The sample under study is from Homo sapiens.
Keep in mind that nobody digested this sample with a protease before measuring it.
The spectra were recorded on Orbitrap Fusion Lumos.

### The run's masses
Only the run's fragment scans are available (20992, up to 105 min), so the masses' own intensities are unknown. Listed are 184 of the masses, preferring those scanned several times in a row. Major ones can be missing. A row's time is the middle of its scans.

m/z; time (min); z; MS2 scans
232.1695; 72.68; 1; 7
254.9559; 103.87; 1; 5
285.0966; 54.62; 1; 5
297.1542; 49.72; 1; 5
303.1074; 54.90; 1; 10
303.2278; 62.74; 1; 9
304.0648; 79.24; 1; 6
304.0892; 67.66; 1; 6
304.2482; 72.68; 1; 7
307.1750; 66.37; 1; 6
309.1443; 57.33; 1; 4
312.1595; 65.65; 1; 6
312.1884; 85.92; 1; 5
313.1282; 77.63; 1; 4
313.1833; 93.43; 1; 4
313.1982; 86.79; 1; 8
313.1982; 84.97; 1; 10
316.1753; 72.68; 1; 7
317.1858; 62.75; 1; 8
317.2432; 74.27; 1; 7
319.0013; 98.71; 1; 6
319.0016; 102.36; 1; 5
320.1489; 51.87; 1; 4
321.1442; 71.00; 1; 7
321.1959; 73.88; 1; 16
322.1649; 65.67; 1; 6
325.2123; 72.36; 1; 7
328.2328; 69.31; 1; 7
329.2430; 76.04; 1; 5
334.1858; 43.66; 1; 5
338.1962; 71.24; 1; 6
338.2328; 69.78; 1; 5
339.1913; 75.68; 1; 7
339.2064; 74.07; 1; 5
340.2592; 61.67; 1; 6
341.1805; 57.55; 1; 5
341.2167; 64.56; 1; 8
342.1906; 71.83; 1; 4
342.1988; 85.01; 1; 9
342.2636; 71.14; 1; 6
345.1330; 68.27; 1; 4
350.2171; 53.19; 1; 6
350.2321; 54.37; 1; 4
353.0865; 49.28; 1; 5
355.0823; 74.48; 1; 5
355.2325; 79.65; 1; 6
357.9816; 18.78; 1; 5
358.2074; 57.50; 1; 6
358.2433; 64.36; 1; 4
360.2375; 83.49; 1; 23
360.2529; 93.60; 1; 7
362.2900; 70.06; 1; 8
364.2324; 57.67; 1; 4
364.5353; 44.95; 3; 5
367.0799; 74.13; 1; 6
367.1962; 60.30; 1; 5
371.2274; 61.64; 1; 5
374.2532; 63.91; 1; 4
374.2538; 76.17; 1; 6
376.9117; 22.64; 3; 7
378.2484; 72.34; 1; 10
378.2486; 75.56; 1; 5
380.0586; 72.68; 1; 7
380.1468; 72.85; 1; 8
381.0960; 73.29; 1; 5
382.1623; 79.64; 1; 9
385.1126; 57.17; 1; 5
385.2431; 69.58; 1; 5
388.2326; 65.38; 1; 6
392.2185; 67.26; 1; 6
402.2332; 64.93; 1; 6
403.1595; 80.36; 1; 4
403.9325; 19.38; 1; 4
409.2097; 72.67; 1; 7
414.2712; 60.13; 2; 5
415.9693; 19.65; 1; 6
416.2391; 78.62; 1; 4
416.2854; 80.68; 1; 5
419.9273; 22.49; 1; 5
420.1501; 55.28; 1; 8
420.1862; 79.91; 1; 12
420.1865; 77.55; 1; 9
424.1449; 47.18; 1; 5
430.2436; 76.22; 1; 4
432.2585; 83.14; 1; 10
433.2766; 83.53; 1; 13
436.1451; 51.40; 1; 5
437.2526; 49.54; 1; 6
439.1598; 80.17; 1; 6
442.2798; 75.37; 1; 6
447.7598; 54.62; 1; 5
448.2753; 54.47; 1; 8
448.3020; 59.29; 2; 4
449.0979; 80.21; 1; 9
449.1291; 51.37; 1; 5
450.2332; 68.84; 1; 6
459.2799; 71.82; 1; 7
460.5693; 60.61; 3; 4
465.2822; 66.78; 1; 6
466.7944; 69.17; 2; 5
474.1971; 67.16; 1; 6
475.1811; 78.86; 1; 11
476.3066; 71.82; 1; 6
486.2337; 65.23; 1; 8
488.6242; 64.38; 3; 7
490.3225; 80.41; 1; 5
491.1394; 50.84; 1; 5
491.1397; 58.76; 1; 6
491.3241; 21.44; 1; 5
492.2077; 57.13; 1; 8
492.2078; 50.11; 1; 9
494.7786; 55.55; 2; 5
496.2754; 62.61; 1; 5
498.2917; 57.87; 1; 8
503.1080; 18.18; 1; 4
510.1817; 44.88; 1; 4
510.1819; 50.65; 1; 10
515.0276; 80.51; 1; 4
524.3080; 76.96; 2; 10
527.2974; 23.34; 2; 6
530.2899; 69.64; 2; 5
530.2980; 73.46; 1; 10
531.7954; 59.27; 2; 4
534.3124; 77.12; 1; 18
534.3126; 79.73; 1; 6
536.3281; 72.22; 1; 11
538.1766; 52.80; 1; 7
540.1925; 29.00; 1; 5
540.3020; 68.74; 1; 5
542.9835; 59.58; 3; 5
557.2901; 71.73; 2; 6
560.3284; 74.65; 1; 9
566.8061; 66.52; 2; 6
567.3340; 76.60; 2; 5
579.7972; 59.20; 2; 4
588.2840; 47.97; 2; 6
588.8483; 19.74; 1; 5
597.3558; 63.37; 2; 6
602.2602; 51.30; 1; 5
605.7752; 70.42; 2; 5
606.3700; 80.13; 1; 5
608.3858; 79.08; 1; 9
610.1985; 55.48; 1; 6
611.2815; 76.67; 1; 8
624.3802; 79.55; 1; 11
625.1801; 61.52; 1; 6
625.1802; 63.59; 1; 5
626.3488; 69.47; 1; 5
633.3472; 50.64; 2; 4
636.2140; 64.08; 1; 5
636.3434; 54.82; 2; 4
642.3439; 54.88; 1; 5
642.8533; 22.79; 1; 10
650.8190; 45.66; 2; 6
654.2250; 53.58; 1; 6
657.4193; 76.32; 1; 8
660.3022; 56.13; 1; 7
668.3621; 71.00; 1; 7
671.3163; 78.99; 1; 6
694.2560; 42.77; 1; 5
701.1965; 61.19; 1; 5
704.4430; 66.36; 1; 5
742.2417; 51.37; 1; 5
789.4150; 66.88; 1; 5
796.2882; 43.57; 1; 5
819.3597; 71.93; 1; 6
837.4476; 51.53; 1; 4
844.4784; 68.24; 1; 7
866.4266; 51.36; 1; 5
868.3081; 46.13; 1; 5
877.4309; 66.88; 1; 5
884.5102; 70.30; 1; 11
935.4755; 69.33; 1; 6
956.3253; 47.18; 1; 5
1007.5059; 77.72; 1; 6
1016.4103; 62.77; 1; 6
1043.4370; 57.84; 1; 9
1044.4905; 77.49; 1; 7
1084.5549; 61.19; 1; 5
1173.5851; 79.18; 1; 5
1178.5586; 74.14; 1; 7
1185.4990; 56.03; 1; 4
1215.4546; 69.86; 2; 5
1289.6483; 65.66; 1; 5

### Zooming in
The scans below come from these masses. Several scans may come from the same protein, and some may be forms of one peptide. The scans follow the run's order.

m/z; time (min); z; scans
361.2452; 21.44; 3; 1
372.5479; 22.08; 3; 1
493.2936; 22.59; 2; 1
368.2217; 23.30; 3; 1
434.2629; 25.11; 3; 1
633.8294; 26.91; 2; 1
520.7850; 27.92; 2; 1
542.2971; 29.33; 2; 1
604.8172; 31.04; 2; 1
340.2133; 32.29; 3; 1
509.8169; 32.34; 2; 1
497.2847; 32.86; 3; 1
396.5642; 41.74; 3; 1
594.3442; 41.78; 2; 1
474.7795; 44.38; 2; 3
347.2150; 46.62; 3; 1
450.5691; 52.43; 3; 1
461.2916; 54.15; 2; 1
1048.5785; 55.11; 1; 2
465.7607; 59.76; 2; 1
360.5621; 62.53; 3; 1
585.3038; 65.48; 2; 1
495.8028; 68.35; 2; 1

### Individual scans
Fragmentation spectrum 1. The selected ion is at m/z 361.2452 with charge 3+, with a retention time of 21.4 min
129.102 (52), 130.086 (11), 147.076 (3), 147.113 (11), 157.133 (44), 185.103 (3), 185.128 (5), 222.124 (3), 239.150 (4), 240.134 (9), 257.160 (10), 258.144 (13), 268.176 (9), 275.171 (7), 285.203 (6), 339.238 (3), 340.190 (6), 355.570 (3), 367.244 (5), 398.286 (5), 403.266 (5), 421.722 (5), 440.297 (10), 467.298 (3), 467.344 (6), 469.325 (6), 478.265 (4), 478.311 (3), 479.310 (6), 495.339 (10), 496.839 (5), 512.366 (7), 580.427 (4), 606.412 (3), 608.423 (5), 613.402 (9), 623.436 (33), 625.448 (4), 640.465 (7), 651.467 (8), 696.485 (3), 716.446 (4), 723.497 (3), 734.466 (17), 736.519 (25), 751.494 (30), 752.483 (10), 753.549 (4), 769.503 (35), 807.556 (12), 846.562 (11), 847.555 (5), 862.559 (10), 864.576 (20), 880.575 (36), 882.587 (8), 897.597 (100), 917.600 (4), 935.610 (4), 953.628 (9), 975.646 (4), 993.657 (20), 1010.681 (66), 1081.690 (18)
Peak assignments: 147.11: y1 +K, 275.17: y2 +Q, 403.27: y3 +K, 613.40: y5 +PI, 769.50: y6 +R, 897.60: y7 +K, 1010.68: y8 +L, 185.13: b2 +AL, 469.33: b4 +KR, 807.56: b7 +PIK, 935.61: b8 +Q, 129.10: y1-H2O, 130.09: y1-NH3, 257.16: y2-H2O, 258.14: y2-NH3, 752.48: y6-NH3, 880.58: y7-NH3, 993.66: y8-NH3, 917.60: b8-H2O, 157.13: a2, 355.57: precursor-NH3³⁺, 285.20: internal KR, 339.24: internal PIK, 367.24: internal RPI, 398.29: internal LKR, 467.30: internal PIKQ, 495.34: internal LKRP
Likeliest peptide: ALKRPIKQK (confidence 0.99)
From: SWI/SNF-related matrix-associated actin-dependent regulator of chromatin subfamily D member 1 (SMARCD1, Q96GM5)

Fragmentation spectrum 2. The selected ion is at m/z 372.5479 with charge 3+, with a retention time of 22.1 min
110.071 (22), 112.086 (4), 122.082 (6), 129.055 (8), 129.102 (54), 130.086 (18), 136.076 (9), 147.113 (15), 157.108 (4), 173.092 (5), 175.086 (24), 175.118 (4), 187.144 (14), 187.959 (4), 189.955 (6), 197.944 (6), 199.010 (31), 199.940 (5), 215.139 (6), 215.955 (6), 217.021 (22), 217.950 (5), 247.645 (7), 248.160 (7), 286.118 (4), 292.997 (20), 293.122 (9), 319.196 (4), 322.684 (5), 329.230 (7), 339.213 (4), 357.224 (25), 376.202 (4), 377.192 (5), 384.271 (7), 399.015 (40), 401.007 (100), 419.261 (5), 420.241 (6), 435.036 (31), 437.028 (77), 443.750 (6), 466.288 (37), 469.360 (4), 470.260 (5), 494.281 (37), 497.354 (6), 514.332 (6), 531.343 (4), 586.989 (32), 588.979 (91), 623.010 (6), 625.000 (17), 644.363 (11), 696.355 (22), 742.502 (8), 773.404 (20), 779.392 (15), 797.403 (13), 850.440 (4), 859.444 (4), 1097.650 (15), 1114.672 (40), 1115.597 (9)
Peak assignments: 147.11: y1 +K, 644.36: y5, 322.68: y5²⁺, 773.40: y6 +E, 443.75: y7²⁺ +L, 129.10: y1-H2O, 130.09: y1-NH3, 110.07: Imm-H, 112.09: Imm-R-NH3
Likeliest peptide: KTLEHRGFK (confidence 0.90)
From: ADP-ribosylation factor-like protein 2 (ARL2, P36404)

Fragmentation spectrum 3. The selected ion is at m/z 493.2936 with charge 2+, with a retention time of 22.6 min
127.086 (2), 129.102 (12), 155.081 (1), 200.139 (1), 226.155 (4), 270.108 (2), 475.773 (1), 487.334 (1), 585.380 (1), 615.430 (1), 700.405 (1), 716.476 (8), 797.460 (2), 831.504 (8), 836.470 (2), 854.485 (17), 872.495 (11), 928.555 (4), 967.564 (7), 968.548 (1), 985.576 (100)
Peak assignments: 487.33: y4, 615.43: y5 +K, 716.48: y6 +T, 831.50: y7 +D, 928.56: y8 +P, 155.08: b2 +GP, 270.11: b3 +D, 854.49: b8, 836.47: b8-H2O, 127.09: a2, 985.58: precursor
Likeliest peptide: GPDTKRAKL (confidence 0.99)
From: SUMO-activating enzyme subunit 1 (SAE1, Q9UBE0)

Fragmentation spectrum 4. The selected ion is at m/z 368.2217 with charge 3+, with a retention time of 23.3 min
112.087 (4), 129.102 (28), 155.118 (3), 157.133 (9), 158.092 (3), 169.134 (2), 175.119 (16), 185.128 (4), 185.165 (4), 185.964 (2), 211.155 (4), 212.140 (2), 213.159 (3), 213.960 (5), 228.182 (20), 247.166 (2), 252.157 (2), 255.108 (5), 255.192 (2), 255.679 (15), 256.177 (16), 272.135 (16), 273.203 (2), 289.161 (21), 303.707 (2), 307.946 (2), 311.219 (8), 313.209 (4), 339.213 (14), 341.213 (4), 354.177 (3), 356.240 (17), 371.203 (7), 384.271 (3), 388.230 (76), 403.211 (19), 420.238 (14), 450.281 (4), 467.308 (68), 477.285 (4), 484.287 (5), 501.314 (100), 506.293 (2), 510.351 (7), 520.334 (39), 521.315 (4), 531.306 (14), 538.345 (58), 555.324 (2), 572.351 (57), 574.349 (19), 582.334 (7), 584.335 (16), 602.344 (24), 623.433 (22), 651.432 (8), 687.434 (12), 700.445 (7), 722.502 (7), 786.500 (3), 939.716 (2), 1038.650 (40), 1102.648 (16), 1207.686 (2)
Peak assignments: 175.12: y1 +R, 289.16: y2 +N, 388.23: y3 +V, 501.31: y4 +L, 572.35: y5 +A, 700.45: y6 +K, 256.18: b2 +RV, 403.21: b3 +M[Oxidation], 531.31: b4 +K, 602.34: b5 +A, 158.09: y1-NH3, 272.14: y2-NH3, 371.20: y3-NH3, 484.29: y4-NH3, 555.32: y5-NH3, 339.21: b3-CH4SO, 467.31: b4-CH4SO, 538.35: b5-CH4SO, 584.34: b5-H2O, 651.43: b6-CH4SO, 228.18: a2, 574.35: a5, 1102.65: precursor, 157.13: internal AL-CO, 185.13: internal AL, 185.17: internal LV-CO, 213.16: internal LV, 112.09: Imm-R-NH3
Likeliest peptide: RVM[Oxidation]KALVNR (confidence 0.99)
From: FACT complex subunit SSRP1 (SSRP1, Q08945)

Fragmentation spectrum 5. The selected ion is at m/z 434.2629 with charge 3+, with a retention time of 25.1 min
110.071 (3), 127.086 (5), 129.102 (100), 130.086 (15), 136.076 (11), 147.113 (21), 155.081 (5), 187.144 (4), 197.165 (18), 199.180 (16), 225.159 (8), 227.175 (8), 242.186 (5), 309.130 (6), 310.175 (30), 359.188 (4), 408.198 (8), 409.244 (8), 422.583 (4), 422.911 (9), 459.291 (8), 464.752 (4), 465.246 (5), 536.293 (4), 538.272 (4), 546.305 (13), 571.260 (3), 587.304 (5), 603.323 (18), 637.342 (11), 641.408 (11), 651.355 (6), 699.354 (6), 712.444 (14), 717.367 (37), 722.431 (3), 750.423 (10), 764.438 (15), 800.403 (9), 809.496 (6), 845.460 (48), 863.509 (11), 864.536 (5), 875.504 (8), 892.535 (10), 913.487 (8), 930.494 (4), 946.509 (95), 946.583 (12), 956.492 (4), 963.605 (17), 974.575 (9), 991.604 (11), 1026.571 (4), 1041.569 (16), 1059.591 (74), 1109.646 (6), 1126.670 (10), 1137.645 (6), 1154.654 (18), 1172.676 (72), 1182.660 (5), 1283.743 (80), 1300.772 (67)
Peak assignments: 147.11: y1 +K, 310.18: y2 +Y, 409.24: y3 +V, 546.31: y4 +H, 603.32: y5 +G, 717.37: y6 +N, 359.19: y6²⁺, 845.46: y7 +K, 946.51: y8 +T, 1059.59: y9 +L, 1172.68: y10 +L, 242.19: b2 +KL, 892.54: b8, 991.60: b9 +V, 129.10: y1-H2O, 130.09: y1-NH3, 464.75: y8-H2O²⁺, 465.25: y8-NH3²⁺, 225.16: b2-NH3, 875.50: b8-NH3, 974.58: b9-NH3, 1137.65: b10-NH3, 864.54: a8, 963.61: a9, 1300.77: precursor, 199.18: internal LL-CO, 227.18: internal LL, 309.13: internal NGH, 408.20: internal NGHV, 110.07: Imm-H, 136.08: Imm-Y
Likeliest peptide: KLLTKNGHVYK (confidence 0.99)
From: FACT complex subunit SSRP1 (SSRP1, Q08945)

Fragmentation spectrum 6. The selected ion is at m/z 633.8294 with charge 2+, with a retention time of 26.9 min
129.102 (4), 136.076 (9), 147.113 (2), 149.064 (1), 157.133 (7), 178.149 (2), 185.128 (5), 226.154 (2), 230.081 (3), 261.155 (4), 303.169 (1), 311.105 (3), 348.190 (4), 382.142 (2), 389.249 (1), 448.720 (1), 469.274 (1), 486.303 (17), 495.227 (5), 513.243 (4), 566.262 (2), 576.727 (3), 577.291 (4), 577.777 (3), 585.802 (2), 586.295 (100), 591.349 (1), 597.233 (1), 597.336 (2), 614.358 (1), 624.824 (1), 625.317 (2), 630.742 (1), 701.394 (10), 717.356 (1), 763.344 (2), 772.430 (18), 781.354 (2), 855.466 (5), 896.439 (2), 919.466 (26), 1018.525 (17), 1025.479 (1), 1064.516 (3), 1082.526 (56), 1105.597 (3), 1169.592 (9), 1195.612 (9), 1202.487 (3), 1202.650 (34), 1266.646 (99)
Peak assignments: 147.11: y1 +K, 261.16: y2 +N, 389.25: y3 +K, 486.30: y4 +P, 614.36: y5 +Q, 701.39: y6 +S, 772.43: y7 +A, 919.47: y8 +M[Oxidation], 1082.53: y9 +Y, 1195.61: y10 +L, 185.13: b2 +AL, 348.19: b3 +Y, 495.23: b4 +M[Oxidation], 566.26: b5 +A, 781.35: b7 +SQ, 129.10: y1-H2O, 469.27: y4-NH3, 597.34: y5-NH3, 855.47: y8-CH4SO, 1018.53: y9-CH4SO, 1064.52: y9-H2O, 717.36: b7-CH4SO, 763.34: b7-H2O, 157.13: a2, 624.82: precursor-H2O²⁺, 625.32: precursor-NH3²⁺, 1266.65: precursor, 382.14: internal YM[Oxidation]A, 136.08: Imm-Y
Likeliest peptide: ALYM[Oxidation]ASQPKNK (confidence 0.99)
From: Cytochrome c oxidase subunit 7A2-like, mitochondrial (COX7A2L, O14548)

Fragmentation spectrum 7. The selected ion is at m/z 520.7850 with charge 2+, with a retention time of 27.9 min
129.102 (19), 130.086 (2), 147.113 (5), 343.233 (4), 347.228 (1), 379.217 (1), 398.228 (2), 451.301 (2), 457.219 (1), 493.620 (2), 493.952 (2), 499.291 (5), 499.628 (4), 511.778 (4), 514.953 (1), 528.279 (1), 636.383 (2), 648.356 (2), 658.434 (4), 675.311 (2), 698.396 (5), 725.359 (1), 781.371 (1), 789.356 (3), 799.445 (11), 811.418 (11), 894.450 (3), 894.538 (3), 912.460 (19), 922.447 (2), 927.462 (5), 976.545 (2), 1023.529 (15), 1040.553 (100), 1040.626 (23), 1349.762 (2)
Peak assignments: 147.11: y1 +K, 347.23: y3 +SL, 648.36: y6 +ETA, 811.42: y7 +Y, 912.46: y8 +T, 781.37: b7, 894.45: b8 +L, 129.10: y1-H2O, 130.09: y1-NH3, 511.78: precursor-H2O²⁺, 1040.55: precursor
Likeliest peptide: KTYETASLK (confidence 0.99)
From: Iron-sulfur clusters transporter ABCB7, mitochondrial (ABCB7, O75027)

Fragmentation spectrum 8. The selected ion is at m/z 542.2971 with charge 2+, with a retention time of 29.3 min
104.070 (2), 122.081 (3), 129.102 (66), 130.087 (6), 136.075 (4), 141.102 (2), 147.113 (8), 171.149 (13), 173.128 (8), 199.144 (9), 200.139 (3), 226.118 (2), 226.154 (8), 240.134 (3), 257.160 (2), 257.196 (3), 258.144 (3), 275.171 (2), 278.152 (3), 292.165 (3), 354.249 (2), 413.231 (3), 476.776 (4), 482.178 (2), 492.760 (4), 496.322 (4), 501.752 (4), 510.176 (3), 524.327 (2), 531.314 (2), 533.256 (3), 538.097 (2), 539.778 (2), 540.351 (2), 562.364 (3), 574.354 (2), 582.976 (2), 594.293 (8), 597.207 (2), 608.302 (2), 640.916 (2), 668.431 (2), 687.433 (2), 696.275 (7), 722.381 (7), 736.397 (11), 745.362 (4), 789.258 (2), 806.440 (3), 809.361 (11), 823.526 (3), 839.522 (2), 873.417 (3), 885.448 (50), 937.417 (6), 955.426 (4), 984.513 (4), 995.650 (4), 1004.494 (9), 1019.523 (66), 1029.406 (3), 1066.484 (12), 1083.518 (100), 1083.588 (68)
Peak assignments: 278.15: y2 +KM, 594.29: y6, 722.38: y7 +K, 885.45: y8 +Y, 984.51: y9 +V, 492.76: y9²⁺, 199.14: b2 +VV, 806.44: b8, 171.15: a2, 1083.59: precursor, 136.08: Imm-Y
Likeliest peptide: VVYKGTGTKM (confidence 0.99)
From: Serine/threonine-protein kinase SBK1 (SBK1, Q52WX2)

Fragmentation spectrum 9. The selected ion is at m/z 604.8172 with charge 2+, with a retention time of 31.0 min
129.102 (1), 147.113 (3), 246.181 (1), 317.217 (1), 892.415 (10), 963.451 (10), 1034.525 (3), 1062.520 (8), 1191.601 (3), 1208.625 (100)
Peak assignments: 147.11: y1 +K, 246.18: y2 +V, 317.22: y3 +A, 892.42: b8, 963.45: b9 +A, 1062.52: b10 +V, 129.10: y1-H2O, 1034.53: a10, 1208.63: precursor
Likeliest peptide: RIYGESADAVK (confidence 0.90)
From: RNA-binding protein FXR1 (FXR1, P51114)

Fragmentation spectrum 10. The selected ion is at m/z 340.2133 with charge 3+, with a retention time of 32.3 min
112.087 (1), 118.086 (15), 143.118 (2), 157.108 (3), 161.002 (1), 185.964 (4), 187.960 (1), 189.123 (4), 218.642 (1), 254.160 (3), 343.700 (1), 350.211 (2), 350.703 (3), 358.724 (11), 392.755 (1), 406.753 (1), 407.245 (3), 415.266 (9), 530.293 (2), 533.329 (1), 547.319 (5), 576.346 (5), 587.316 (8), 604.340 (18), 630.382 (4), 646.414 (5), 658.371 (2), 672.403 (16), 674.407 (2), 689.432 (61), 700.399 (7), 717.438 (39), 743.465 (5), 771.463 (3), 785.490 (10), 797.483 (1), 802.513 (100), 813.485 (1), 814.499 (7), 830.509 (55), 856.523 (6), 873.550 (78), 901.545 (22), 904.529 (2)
Peak assignments: 118.09: y1 +V, 189.12: y2 +A, 254.16: b2 +RP, 547.32: b4 +HR, 604.34: b5 +G, 830.51: b7 +IL, 901.55: b8 +A, 530.29: b4-NH3, 587.32: b5-NH3, 700.40: b6-NH3, 350.21: b6-H2O²⁺, 350.70: b6-NH3²⁺, 813.49: b7-NH3, 406.75: b7-H2O²⁺, 407.25: b7-NH3²⁺, 576.35: a5, 802.51: a7, 873.55: a8, 674.41: internal PHRGIL, 112.09: Imm-R-NH3
Likeliest peptide: RPHRGILAV (confidence 0.99)
From: Unconventional myosin-Ig (MYO1G, B0I1T2)

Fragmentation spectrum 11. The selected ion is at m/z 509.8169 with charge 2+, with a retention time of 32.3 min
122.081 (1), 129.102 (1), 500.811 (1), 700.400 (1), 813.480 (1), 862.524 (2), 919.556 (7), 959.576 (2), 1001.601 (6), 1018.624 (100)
Peak assignments: 862.52: y8, 700.40: b6-NH3, 813.48: b7-NH3, 500.81: precursor-H2O²⁺, 1018.62: precursor
Likeliest peptide: RPHRGILAV (confidence 0.60)
From: Unconventional myosin-Ig (MYO1G, B0I1T2), if the peptide is right

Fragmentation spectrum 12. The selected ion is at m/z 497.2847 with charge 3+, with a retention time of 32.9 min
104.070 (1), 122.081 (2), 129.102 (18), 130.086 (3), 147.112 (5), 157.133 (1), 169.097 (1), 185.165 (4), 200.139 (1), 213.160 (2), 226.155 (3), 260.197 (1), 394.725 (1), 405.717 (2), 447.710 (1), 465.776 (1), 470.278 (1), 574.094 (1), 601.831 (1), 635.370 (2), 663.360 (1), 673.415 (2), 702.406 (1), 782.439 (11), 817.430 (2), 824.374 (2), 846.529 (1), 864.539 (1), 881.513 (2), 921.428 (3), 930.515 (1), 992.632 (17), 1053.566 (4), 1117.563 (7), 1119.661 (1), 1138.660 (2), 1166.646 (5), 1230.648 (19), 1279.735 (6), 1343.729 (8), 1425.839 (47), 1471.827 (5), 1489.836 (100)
Peak assignments: 147.11: y1 +K, 260.20: y2 +L, 702.41: y6, 817.43: y7 +D, 930.52: y8 +L, 673.42: b5, 394.73: b6²⁺ +D, 1117.56: b9 +EEA, 1230.65: b10 +L, 1343.73: b11 +L, 129.10: y1-H2O, 130.09: y1-NH3, 1053.57: b9-CH4SO, 1166.65: b10-CH4SO, 1279.74: b11-CH4SO, 663.36: b11-H2O²⁺, 1489.84: precursor
Likeliest peptide: RM[Oxidation]KKLDEEALLK (confidence 0.99)
From: U4/U6.U5 tri-snRNP-associated protein 1 (SART1, O43290)

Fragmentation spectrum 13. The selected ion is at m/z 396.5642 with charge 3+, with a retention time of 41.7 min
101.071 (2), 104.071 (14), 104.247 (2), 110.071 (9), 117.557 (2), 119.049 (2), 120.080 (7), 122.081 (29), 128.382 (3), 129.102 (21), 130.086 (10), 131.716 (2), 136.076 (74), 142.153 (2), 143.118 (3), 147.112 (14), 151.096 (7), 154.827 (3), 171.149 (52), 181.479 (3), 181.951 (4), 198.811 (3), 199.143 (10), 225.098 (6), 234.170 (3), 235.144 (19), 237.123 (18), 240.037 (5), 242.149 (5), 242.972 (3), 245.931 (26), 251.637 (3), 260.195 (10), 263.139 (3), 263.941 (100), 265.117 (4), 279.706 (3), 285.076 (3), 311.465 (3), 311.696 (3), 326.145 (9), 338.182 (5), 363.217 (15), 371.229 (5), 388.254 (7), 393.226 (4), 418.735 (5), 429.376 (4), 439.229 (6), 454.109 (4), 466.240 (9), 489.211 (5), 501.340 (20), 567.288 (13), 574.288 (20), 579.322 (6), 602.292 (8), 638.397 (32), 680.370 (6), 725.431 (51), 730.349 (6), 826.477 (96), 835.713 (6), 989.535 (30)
Peak assignments: 147.11: y1 +K, 260.20: y2 +L, 388.25: y3 +Q, 501.34: y4 +L, 638.40: y5 +H, 725.43: y6 +S, 363.22: y6²⁺, 826.48: y7 +T, 989.54: y8 +Y, 199.14: b2 +VV, 129.10: y1-H2O, 130.09: y1-NH3, 371.23: y3-NH3, 171.15: a2, 225.10: internal SH, 235.14: internal VY-CO, 237.12: internal YT-CO, 242.15: internal LQ, 263.14: internal VY, 265.12: internal YT, 326.15: internal TSH, 338.18: internal SHL, 439.23: internal TSHL, 466.24: internal SHLQ, 101.07: Imm-Q, 110.07: Imm-H, 136.08: Imm-Y
Likeliest peptide: VVYTSHLQLK (confidence 0.99)
From: RANBP2-like and GRIP domain-containing protein 1 (RGPD1, P0DJD0) (or a close relative)

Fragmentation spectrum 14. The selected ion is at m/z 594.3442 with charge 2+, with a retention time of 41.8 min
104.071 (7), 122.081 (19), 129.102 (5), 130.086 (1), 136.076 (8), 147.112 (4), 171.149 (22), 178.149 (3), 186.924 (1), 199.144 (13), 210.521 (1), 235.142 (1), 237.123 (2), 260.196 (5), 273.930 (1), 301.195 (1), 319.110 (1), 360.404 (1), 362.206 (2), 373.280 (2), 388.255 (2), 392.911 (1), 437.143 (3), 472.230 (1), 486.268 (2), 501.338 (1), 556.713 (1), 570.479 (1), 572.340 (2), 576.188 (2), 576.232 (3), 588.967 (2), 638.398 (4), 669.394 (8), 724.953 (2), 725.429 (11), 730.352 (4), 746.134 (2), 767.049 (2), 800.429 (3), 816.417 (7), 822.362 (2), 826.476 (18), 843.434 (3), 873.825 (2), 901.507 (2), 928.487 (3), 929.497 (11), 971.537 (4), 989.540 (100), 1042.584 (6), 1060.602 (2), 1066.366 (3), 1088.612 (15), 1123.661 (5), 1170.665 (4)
The same neutral mass as scan 13, in a different charge state and at about the same time. Recurring here: scan 13's y1, y2, y3, y4, y5, y6, y7 and y8.
Peak assignments: 147.11: y1 +K, 260.20: y2 +L, 388.26: y3 +Q, 501.34: y4 +L, 638.40: y5 +H, 725.43: y6 +S, 826.48: y7 +T, 989.54: y8 +Y, 1088.61: y9 +V, 199.14: b2 +VV, 362.21: b3 +Y, 800.43: b7, 928.49: b8 +Q, 129.10: y1-H2O, 130.09: y1-NH3, 971.54: y8-H2O, 486.27: y8-H2O²⁺, 171.15: a2, 136.08: Imm-Y
Likeliest peptide: VVYTSHLQLK (confidence 0.99)
From: RANBP2-like and GRIP domain-containing protein 1 (RGPD1, P0DJD0) (or a close relative)

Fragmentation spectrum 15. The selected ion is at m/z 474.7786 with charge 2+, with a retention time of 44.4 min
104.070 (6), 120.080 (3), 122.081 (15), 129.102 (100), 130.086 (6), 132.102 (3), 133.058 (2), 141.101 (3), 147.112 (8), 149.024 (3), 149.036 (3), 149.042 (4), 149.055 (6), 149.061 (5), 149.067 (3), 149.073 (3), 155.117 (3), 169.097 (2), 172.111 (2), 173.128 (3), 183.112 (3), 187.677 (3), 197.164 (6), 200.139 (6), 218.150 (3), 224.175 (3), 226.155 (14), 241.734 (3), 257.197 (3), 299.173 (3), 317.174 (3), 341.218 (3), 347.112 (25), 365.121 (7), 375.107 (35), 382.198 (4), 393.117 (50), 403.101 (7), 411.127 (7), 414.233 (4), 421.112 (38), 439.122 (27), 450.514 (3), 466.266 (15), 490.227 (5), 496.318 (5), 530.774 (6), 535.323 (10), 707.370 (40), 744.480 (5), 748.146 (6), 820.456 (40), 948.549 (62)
Peak assignments: 147.11: y1 +K, 218.15: y2 +A, 535.32: y5 +FGL, 707.37: y7 +GD, 820.46: y8 +I, 414.23: b4, 129.10: y1-H2O, 130.09: y1-NH3, 200.14: y2-H2O, 224.18: b2-H2O, 466.27: precursor-NH3²⁺, 948.55: precursor, 120.08: Imm-F
Likeliest peptide: KIGDFGLAK (confidence 0.99)
From: Non-receptor tyrosine-protein kinase TYK2 (TYK2, P29597)

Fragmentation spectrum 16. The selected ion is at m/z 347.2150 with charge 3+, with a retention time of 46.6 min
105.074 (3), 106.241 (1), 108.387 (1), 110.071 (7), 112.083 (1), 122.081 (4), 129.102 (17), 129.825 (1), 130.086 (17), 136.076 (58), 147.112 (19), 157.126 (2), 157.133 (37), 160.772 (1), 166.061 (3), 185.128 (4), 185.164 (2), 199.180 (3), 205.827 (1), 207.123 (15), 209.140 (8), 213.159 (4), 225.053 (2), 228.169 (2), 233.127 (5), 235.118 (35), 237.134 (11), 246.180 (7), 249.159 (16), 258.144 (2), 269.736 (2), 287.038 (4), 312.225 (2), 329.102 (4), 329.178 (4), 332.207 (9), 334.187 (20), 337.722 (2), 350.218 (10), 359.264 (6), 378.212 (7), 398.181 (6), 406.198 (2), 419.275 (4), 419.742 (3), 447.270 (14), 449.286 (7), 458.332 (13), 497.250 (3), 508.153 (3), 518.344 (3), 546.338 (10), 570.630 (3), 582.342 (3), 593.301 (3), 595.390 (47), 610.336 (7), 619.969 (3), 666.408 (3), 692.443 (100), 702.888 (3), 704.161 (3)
Peak assignments: 147.11: y1 +K, 246.18: y2 +V, 359.26: y3 +L, 458.33: y4 +V, 595.39: y5 +H, 692.44: y6 +P, 185.13: b2 +AL, 129.10: y1-H2O, 130.09: y1-NH3, 228.17: y2-H2O, 419.74: y7-NH3²⁺, 157.13: a2, 185.16: internal VL-CO, 207.12: internal PH-CO, 209.14: internal HV-CO, 213.16: internal VL, 235.12: internal PH, 237.13: internal HV, 312.23: internal VLV, 334.19: internal PHV, 350.22: internal HVL, 398.18: internal YPH, 447.27: internal PHVL, 449.29: internal HVLV, 497.25: internal YPHV, 546.34: internal PHVLV, 110.07: Imm-H, 136.08: Imm-Y
Likeliest peptide: ALYPHVLVK (confidence 0.99)
From: Heterogeneous nuclear ribonucleoprotein U-like protein 1 (HNRNPUL1, Q9BUJ2)

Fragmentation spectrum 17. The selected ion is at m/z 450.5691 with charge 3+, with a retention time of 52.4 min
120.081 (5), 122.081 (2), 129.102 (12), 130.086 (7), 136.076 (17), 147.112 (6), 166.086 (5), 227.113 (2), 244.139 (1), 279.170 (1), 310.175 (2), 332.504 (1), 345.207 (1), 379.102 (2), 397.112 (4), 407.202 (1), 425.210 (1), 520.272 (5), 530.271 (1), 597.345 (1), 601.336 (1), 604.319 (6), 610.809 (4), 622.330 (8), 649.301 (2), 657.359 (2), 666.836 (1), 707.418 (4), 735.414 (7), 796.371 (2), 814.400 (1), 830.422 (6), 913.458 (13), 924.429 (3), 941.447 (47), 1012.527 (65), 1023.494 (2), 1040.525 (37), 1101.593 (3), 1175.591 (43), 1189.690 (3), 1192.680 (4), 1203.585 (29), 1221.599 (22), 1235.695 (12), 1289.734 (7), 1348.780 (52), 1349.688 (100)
Peak assignments: none made
Likeliest peptide: unassigned

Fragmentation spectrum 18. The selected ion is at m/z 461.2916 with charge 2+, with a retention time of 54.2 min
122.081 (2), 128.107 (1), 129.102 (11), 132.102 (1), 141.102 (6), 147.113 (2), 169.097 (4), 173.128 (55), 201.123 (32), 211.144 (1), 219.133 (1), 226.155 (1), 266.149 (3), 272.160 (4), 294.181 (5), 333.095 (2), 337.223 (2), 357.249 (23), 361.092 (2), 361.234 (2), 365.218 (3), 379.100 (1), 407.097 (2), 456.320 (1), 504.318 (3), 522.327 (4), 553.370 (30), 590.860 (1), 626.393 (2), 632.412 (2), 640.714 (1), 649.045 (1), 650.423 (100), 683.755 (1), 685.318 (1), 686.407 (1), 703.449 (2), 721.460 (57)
Peak assignments: 147.11: y1 +K, 357.25: y3 +PL, 456.32: y4 +V, 553.37: y5 +P, 650.42: y6 +P, 721.46: y7 +A, 361.23: y7²⁺, 201.12: b2 +SI, 272.16: b3 +A, 129.10: y1-H2O, 173.13: a2, 141.10: internal AP-CO, 169.10: internal AP, 211.14: internal PL, 266.15: internal APP, 294.18: internal PPV, 365.22: internal APPV, 504.32: internal PPVPL
Likeliest peptide: SIAPPVPLK (confidence 0.99)
From: Mitotic checkpoint serine/threonine-protein kinase BUB1 (BUB1, O43683)

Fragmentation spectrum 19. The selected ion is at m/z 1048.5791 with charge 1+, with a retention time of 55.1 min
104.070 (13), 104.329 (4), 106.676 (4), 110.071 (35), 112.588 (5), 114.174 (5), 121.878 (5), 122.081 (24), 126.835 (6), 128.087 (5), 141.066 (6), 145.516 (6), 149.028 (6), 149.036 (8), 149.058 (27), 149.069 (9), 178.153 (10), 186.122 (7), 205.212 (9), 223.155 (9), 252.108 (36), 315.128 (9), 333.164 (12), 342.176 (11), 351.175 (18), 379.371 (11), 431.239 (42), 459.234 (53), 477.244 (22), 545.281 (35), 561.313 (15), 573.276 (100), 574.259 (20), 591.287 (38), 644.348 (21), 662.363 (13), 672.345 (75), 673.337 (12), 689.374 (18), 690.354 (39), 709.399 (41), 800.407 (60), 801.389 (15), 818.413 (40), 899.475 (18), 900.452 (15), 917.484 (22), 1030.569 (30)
Peak assignments: 709.40: y6, 477.24: b4, 591.29: b5 +N, 690.35: b6 +V, 818.41: b7 +Q, 917.48: b8 +V, 459.23: b4-H2O, 573.28: b5-H2O, 574.26: b5-NH3, 672.35: b6-H2O, 800.41: b7-H2O, 801.39: b7-NH3, 899.48: b8-H2O, 900.45: b8-NH3, 662.36: a6, 1030.57: precursor-H2O, 252.11: internal HN, 342.18: internal NVQ, 351.18: internal HNV, 561.31: internal PLHNV, 689.37: internal PLHNVQ, 110.07: Imm-H
Likeliest peptide: EPLHNVQVL (confidence 0.99)
From: Mitotic checkpoint serine/threonine-protein kinase BUB1 (BUB1, O43683)

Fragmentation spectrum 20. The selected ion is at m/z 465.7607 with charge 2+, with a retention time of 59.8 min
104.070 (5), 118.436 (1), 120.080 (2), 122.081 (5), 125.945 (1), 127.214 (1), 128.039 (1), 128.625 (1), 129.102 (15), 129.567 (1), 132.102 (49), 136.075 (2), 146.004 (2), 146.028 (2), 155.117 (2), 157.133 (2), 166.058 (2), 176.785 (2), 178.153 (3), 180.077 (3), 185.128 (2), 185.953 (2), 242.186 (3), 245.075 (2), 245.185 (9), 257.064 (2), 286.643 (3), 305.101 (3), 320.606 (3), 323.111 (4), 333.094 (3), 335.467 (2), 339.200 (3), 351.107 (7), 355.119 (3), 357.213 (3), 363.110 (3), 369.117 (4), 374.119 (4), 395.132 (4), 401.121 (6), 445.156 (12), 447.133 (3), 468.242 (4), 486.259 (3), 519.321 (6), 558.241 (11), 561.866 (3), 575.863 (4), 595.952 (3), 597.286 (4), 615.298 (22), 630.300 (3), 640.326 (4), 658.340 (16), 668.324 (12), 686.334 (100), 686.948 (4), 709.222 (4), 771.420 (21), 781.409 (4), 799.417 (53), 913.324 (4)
Peak assignments: 132.10: y1 +L, 245.19: y2 +L, 242.19: b2 +KL, 357.21: b3 +D, 486.26: b4 +E, 615.30: b5 +E, 686.33: b6 +A, 799.42: b7 +L, 339.20: b3-H2O, 468.24: b4-H2O, 597.29: b5-H2O, 668.32: b6-H2O, 781.41: b7-H2O, 658.34: a6, 771.42: a7, 157.13: internal AL-CO, 185.13: internal AL, 245.08: internal DE, 374.12: internal DEE, 445.16: internal DEEA
Likeliest peptide: KLDEEALL (confidence 0.99)
From: U4/U6.U5 tri-snRNP-associated protein 1 (SART1, O43290)

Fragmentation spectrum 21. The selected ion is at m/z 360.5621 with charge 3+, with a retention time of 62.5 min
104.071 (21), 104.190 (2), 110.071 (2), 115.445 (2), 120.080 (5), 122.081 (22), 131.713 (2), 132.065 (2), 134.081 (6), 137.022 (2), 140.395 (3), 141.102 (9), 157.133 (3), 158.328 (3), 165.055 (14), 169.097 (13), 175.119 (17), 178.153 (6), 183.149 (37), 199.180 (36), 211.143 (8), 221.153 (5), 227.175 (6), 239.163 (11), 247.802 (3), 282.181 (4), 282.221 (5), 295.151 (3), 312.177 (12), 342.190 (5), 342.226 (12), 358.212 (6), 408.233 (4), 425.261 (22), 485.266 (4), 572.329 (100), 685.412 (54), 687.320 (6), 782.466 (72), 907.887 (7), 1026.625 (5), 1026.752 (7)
Peak assignments: 175.12: y1 +R, 312.18: y2 +H, 425.26: y3 +L, 572.33: y4 +F, 685.41: y5 +I, 782.47: y6 +P, 227.18: b2 +LI, 295.15: y2-NH3, 408.23: y3-NH3, 199.18: a2, 141.10: internal AP-CO, 169.10: internal AP, 183.15: internal PI-CO, 211.14: internal PI, 282.18: internal IAP, 358.21: internal PIF, 110.07: Imm-H, 120.08: Imm-F
Likeliest peptide: LIAPIFLHR (confidence 0.99)
From: Polycomb protein SUZ12 (SUZ12, Q15022)

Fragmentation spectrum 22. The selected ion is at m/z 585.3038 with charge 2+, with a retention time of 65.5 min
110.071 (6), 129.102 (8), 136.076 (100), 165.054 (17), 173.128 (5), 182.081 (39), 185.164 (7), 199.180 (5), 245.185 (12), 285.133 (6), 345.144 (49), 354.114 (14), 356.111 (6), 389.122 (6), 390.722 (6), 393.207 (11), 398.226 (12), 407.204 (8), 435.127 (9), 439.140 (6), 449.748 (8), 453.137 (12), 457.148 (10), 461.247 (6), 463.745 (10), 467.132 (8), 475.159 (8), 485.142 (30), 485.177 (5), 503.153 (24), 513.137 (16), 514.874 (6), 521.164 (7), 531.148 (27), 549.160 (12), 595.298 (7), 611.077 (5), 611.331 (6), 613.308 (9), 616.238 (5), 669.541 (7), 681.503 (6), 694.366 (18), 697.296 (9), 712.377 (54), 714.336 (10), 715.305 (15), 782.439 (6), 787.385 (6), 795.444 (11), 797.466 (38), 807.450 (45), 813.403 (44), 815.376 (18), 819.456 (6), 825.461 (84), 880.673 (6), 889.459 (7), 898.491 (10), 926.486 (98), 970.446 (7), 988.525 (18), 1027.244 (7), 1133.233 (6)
Peak assignments: 182.08: y1 +Y, 345.14: y2 +Y, 611.33: b5, 712.38: b6 +T, 825.46: b7 +I, 988.53: b8 +Y, 694.37: b6-H2O, 807.45: b7-H2O, 185.16: a2, 797.47: a7, 110.07: Imm-H, 136.08: Imm-Y
Likeliest peptide: VLFHNTIYY (confidence 0.98)
From: Iron-sulfur clusters transporter ABCB7, mitochondrial (ABCB7, O75027)

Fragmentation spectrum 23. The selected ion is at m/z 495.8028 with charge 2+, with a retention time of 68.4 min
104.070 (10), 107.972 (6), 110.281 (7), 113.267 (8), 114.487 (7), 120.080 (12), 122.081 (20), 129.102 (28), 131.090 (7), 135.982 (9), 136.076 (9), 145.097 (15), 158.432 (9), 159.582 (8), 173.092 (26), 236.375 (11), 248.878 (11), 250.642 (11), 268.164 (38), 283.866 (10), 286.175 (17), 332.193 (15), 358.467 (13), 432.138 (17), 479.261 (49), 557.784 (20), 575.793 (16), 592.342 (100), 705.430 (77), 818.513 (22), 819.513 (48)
Peak assignments: 332.19: y3 +ANK, 479.26: y4 +F, 592.34: y5 +I, 705.43: y6 +L, 818.51: y7 +L, 173.09: b2 +AT, 286.18: b3 +L, 129.10: y1-H2O, 268.16: b3-H2O, 145.10: a2, 120.08: Imm-F
Likeliest peptide: ATLLIFANK (confidence 0.99)
From: ADP-ribosylation factor-like protein 2 (ARL2, P36404)

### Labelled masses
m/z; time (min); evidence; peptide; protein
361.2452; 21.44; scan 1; ALKRPIKQK; SMARCD1
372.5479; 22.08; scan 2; KTLEHRGFK; ARL2
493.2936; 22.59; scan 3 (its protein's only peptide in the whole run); GPDTKRAKL; SAE1 (rests on one peptide)
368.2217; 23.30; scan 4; RVM[Oxidation]KALVNR; SSRP1
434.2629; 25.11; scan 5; KLLTKNGHVYK; SSRP1
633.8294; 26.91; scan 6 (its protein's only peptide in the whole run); ALYM[Oxidation]ASQPKNK; COX7A2L (rests on one peptide)
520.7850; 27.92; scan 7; KTYETASLK; ABCB7
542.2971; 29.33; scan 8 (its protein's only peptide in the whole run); VVYKGTGTKM; SBK1 (rests on one peptide)
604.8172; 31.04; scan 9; RIYGESADAVK; FXR1
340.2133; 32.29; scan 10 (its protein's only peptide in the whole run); RPHRGILAV; MYO1G (rests on one peptide)
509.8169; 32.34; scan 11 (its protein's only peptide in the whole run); RPHRGILAV (uncertain); MYO1G, if the peptide is right (rests on one peptide)
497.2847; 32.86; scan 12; RM[Oxidation]KKLDEEALLK; SART1
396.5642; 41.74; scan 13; VVYTSHLQLK; RGPD1 (or a close relative)
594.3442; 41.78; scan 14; VVYTSHLQLK; RGPD1 (or a close relative)
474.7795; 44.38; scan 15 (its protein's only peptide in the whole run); KIGDFGLAK; TYK2 (rests on one peptide)
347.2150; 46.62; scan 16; ALYPHVLVK; HNRNPUL1
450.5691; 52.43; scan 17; unassigned; -
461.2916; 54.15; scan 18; SIAPPVPLK; BUB1
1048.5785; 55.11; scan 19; EPLHNVQVL; BUB1
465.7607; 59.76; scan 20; KLDEEALL; SART1
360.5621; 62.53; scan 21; LIAPIFLHR; SUZ12
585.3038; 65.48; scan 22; VLFHNTIYY; ABCB7
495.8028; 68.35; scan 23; ATLLIFANK; ARL2

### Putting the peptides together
- Scans 2 and 23: 2 peptides of ADP-ribosylation factor-like protein 2 (ARL2, P36404). These scans cover residues 53-61 and 118-126 of its 184 residues.
- Scans 4 and 5: 2 peptides of FACT complex subunit SSRP1 (SSRP1, Q08945). These scans cover residues 63-73 and 316-324 of its 709 residues.
- Scans 7 and 22: 2 peptides of Iron-sulfur clusters transporter ABCB7, mitochondrial (ABCB7, O75027). These scans cover residues 361-369 and 556-564 of its 752 residues.
- Scans 12 and 20: 2 peptides of U4/U6.U5 tri-snRNP-associated protein 1 (SART1, O43290). These scans cover residues 746-757 of its 800 residues.
- Scans 18 and 19: 2 peptides of Mitotic checkpoint serine/threonine-protein kinase BUB1 (BUB1, O43683). These scans cover residues 160-168 and 381-389 of its 1085 residues.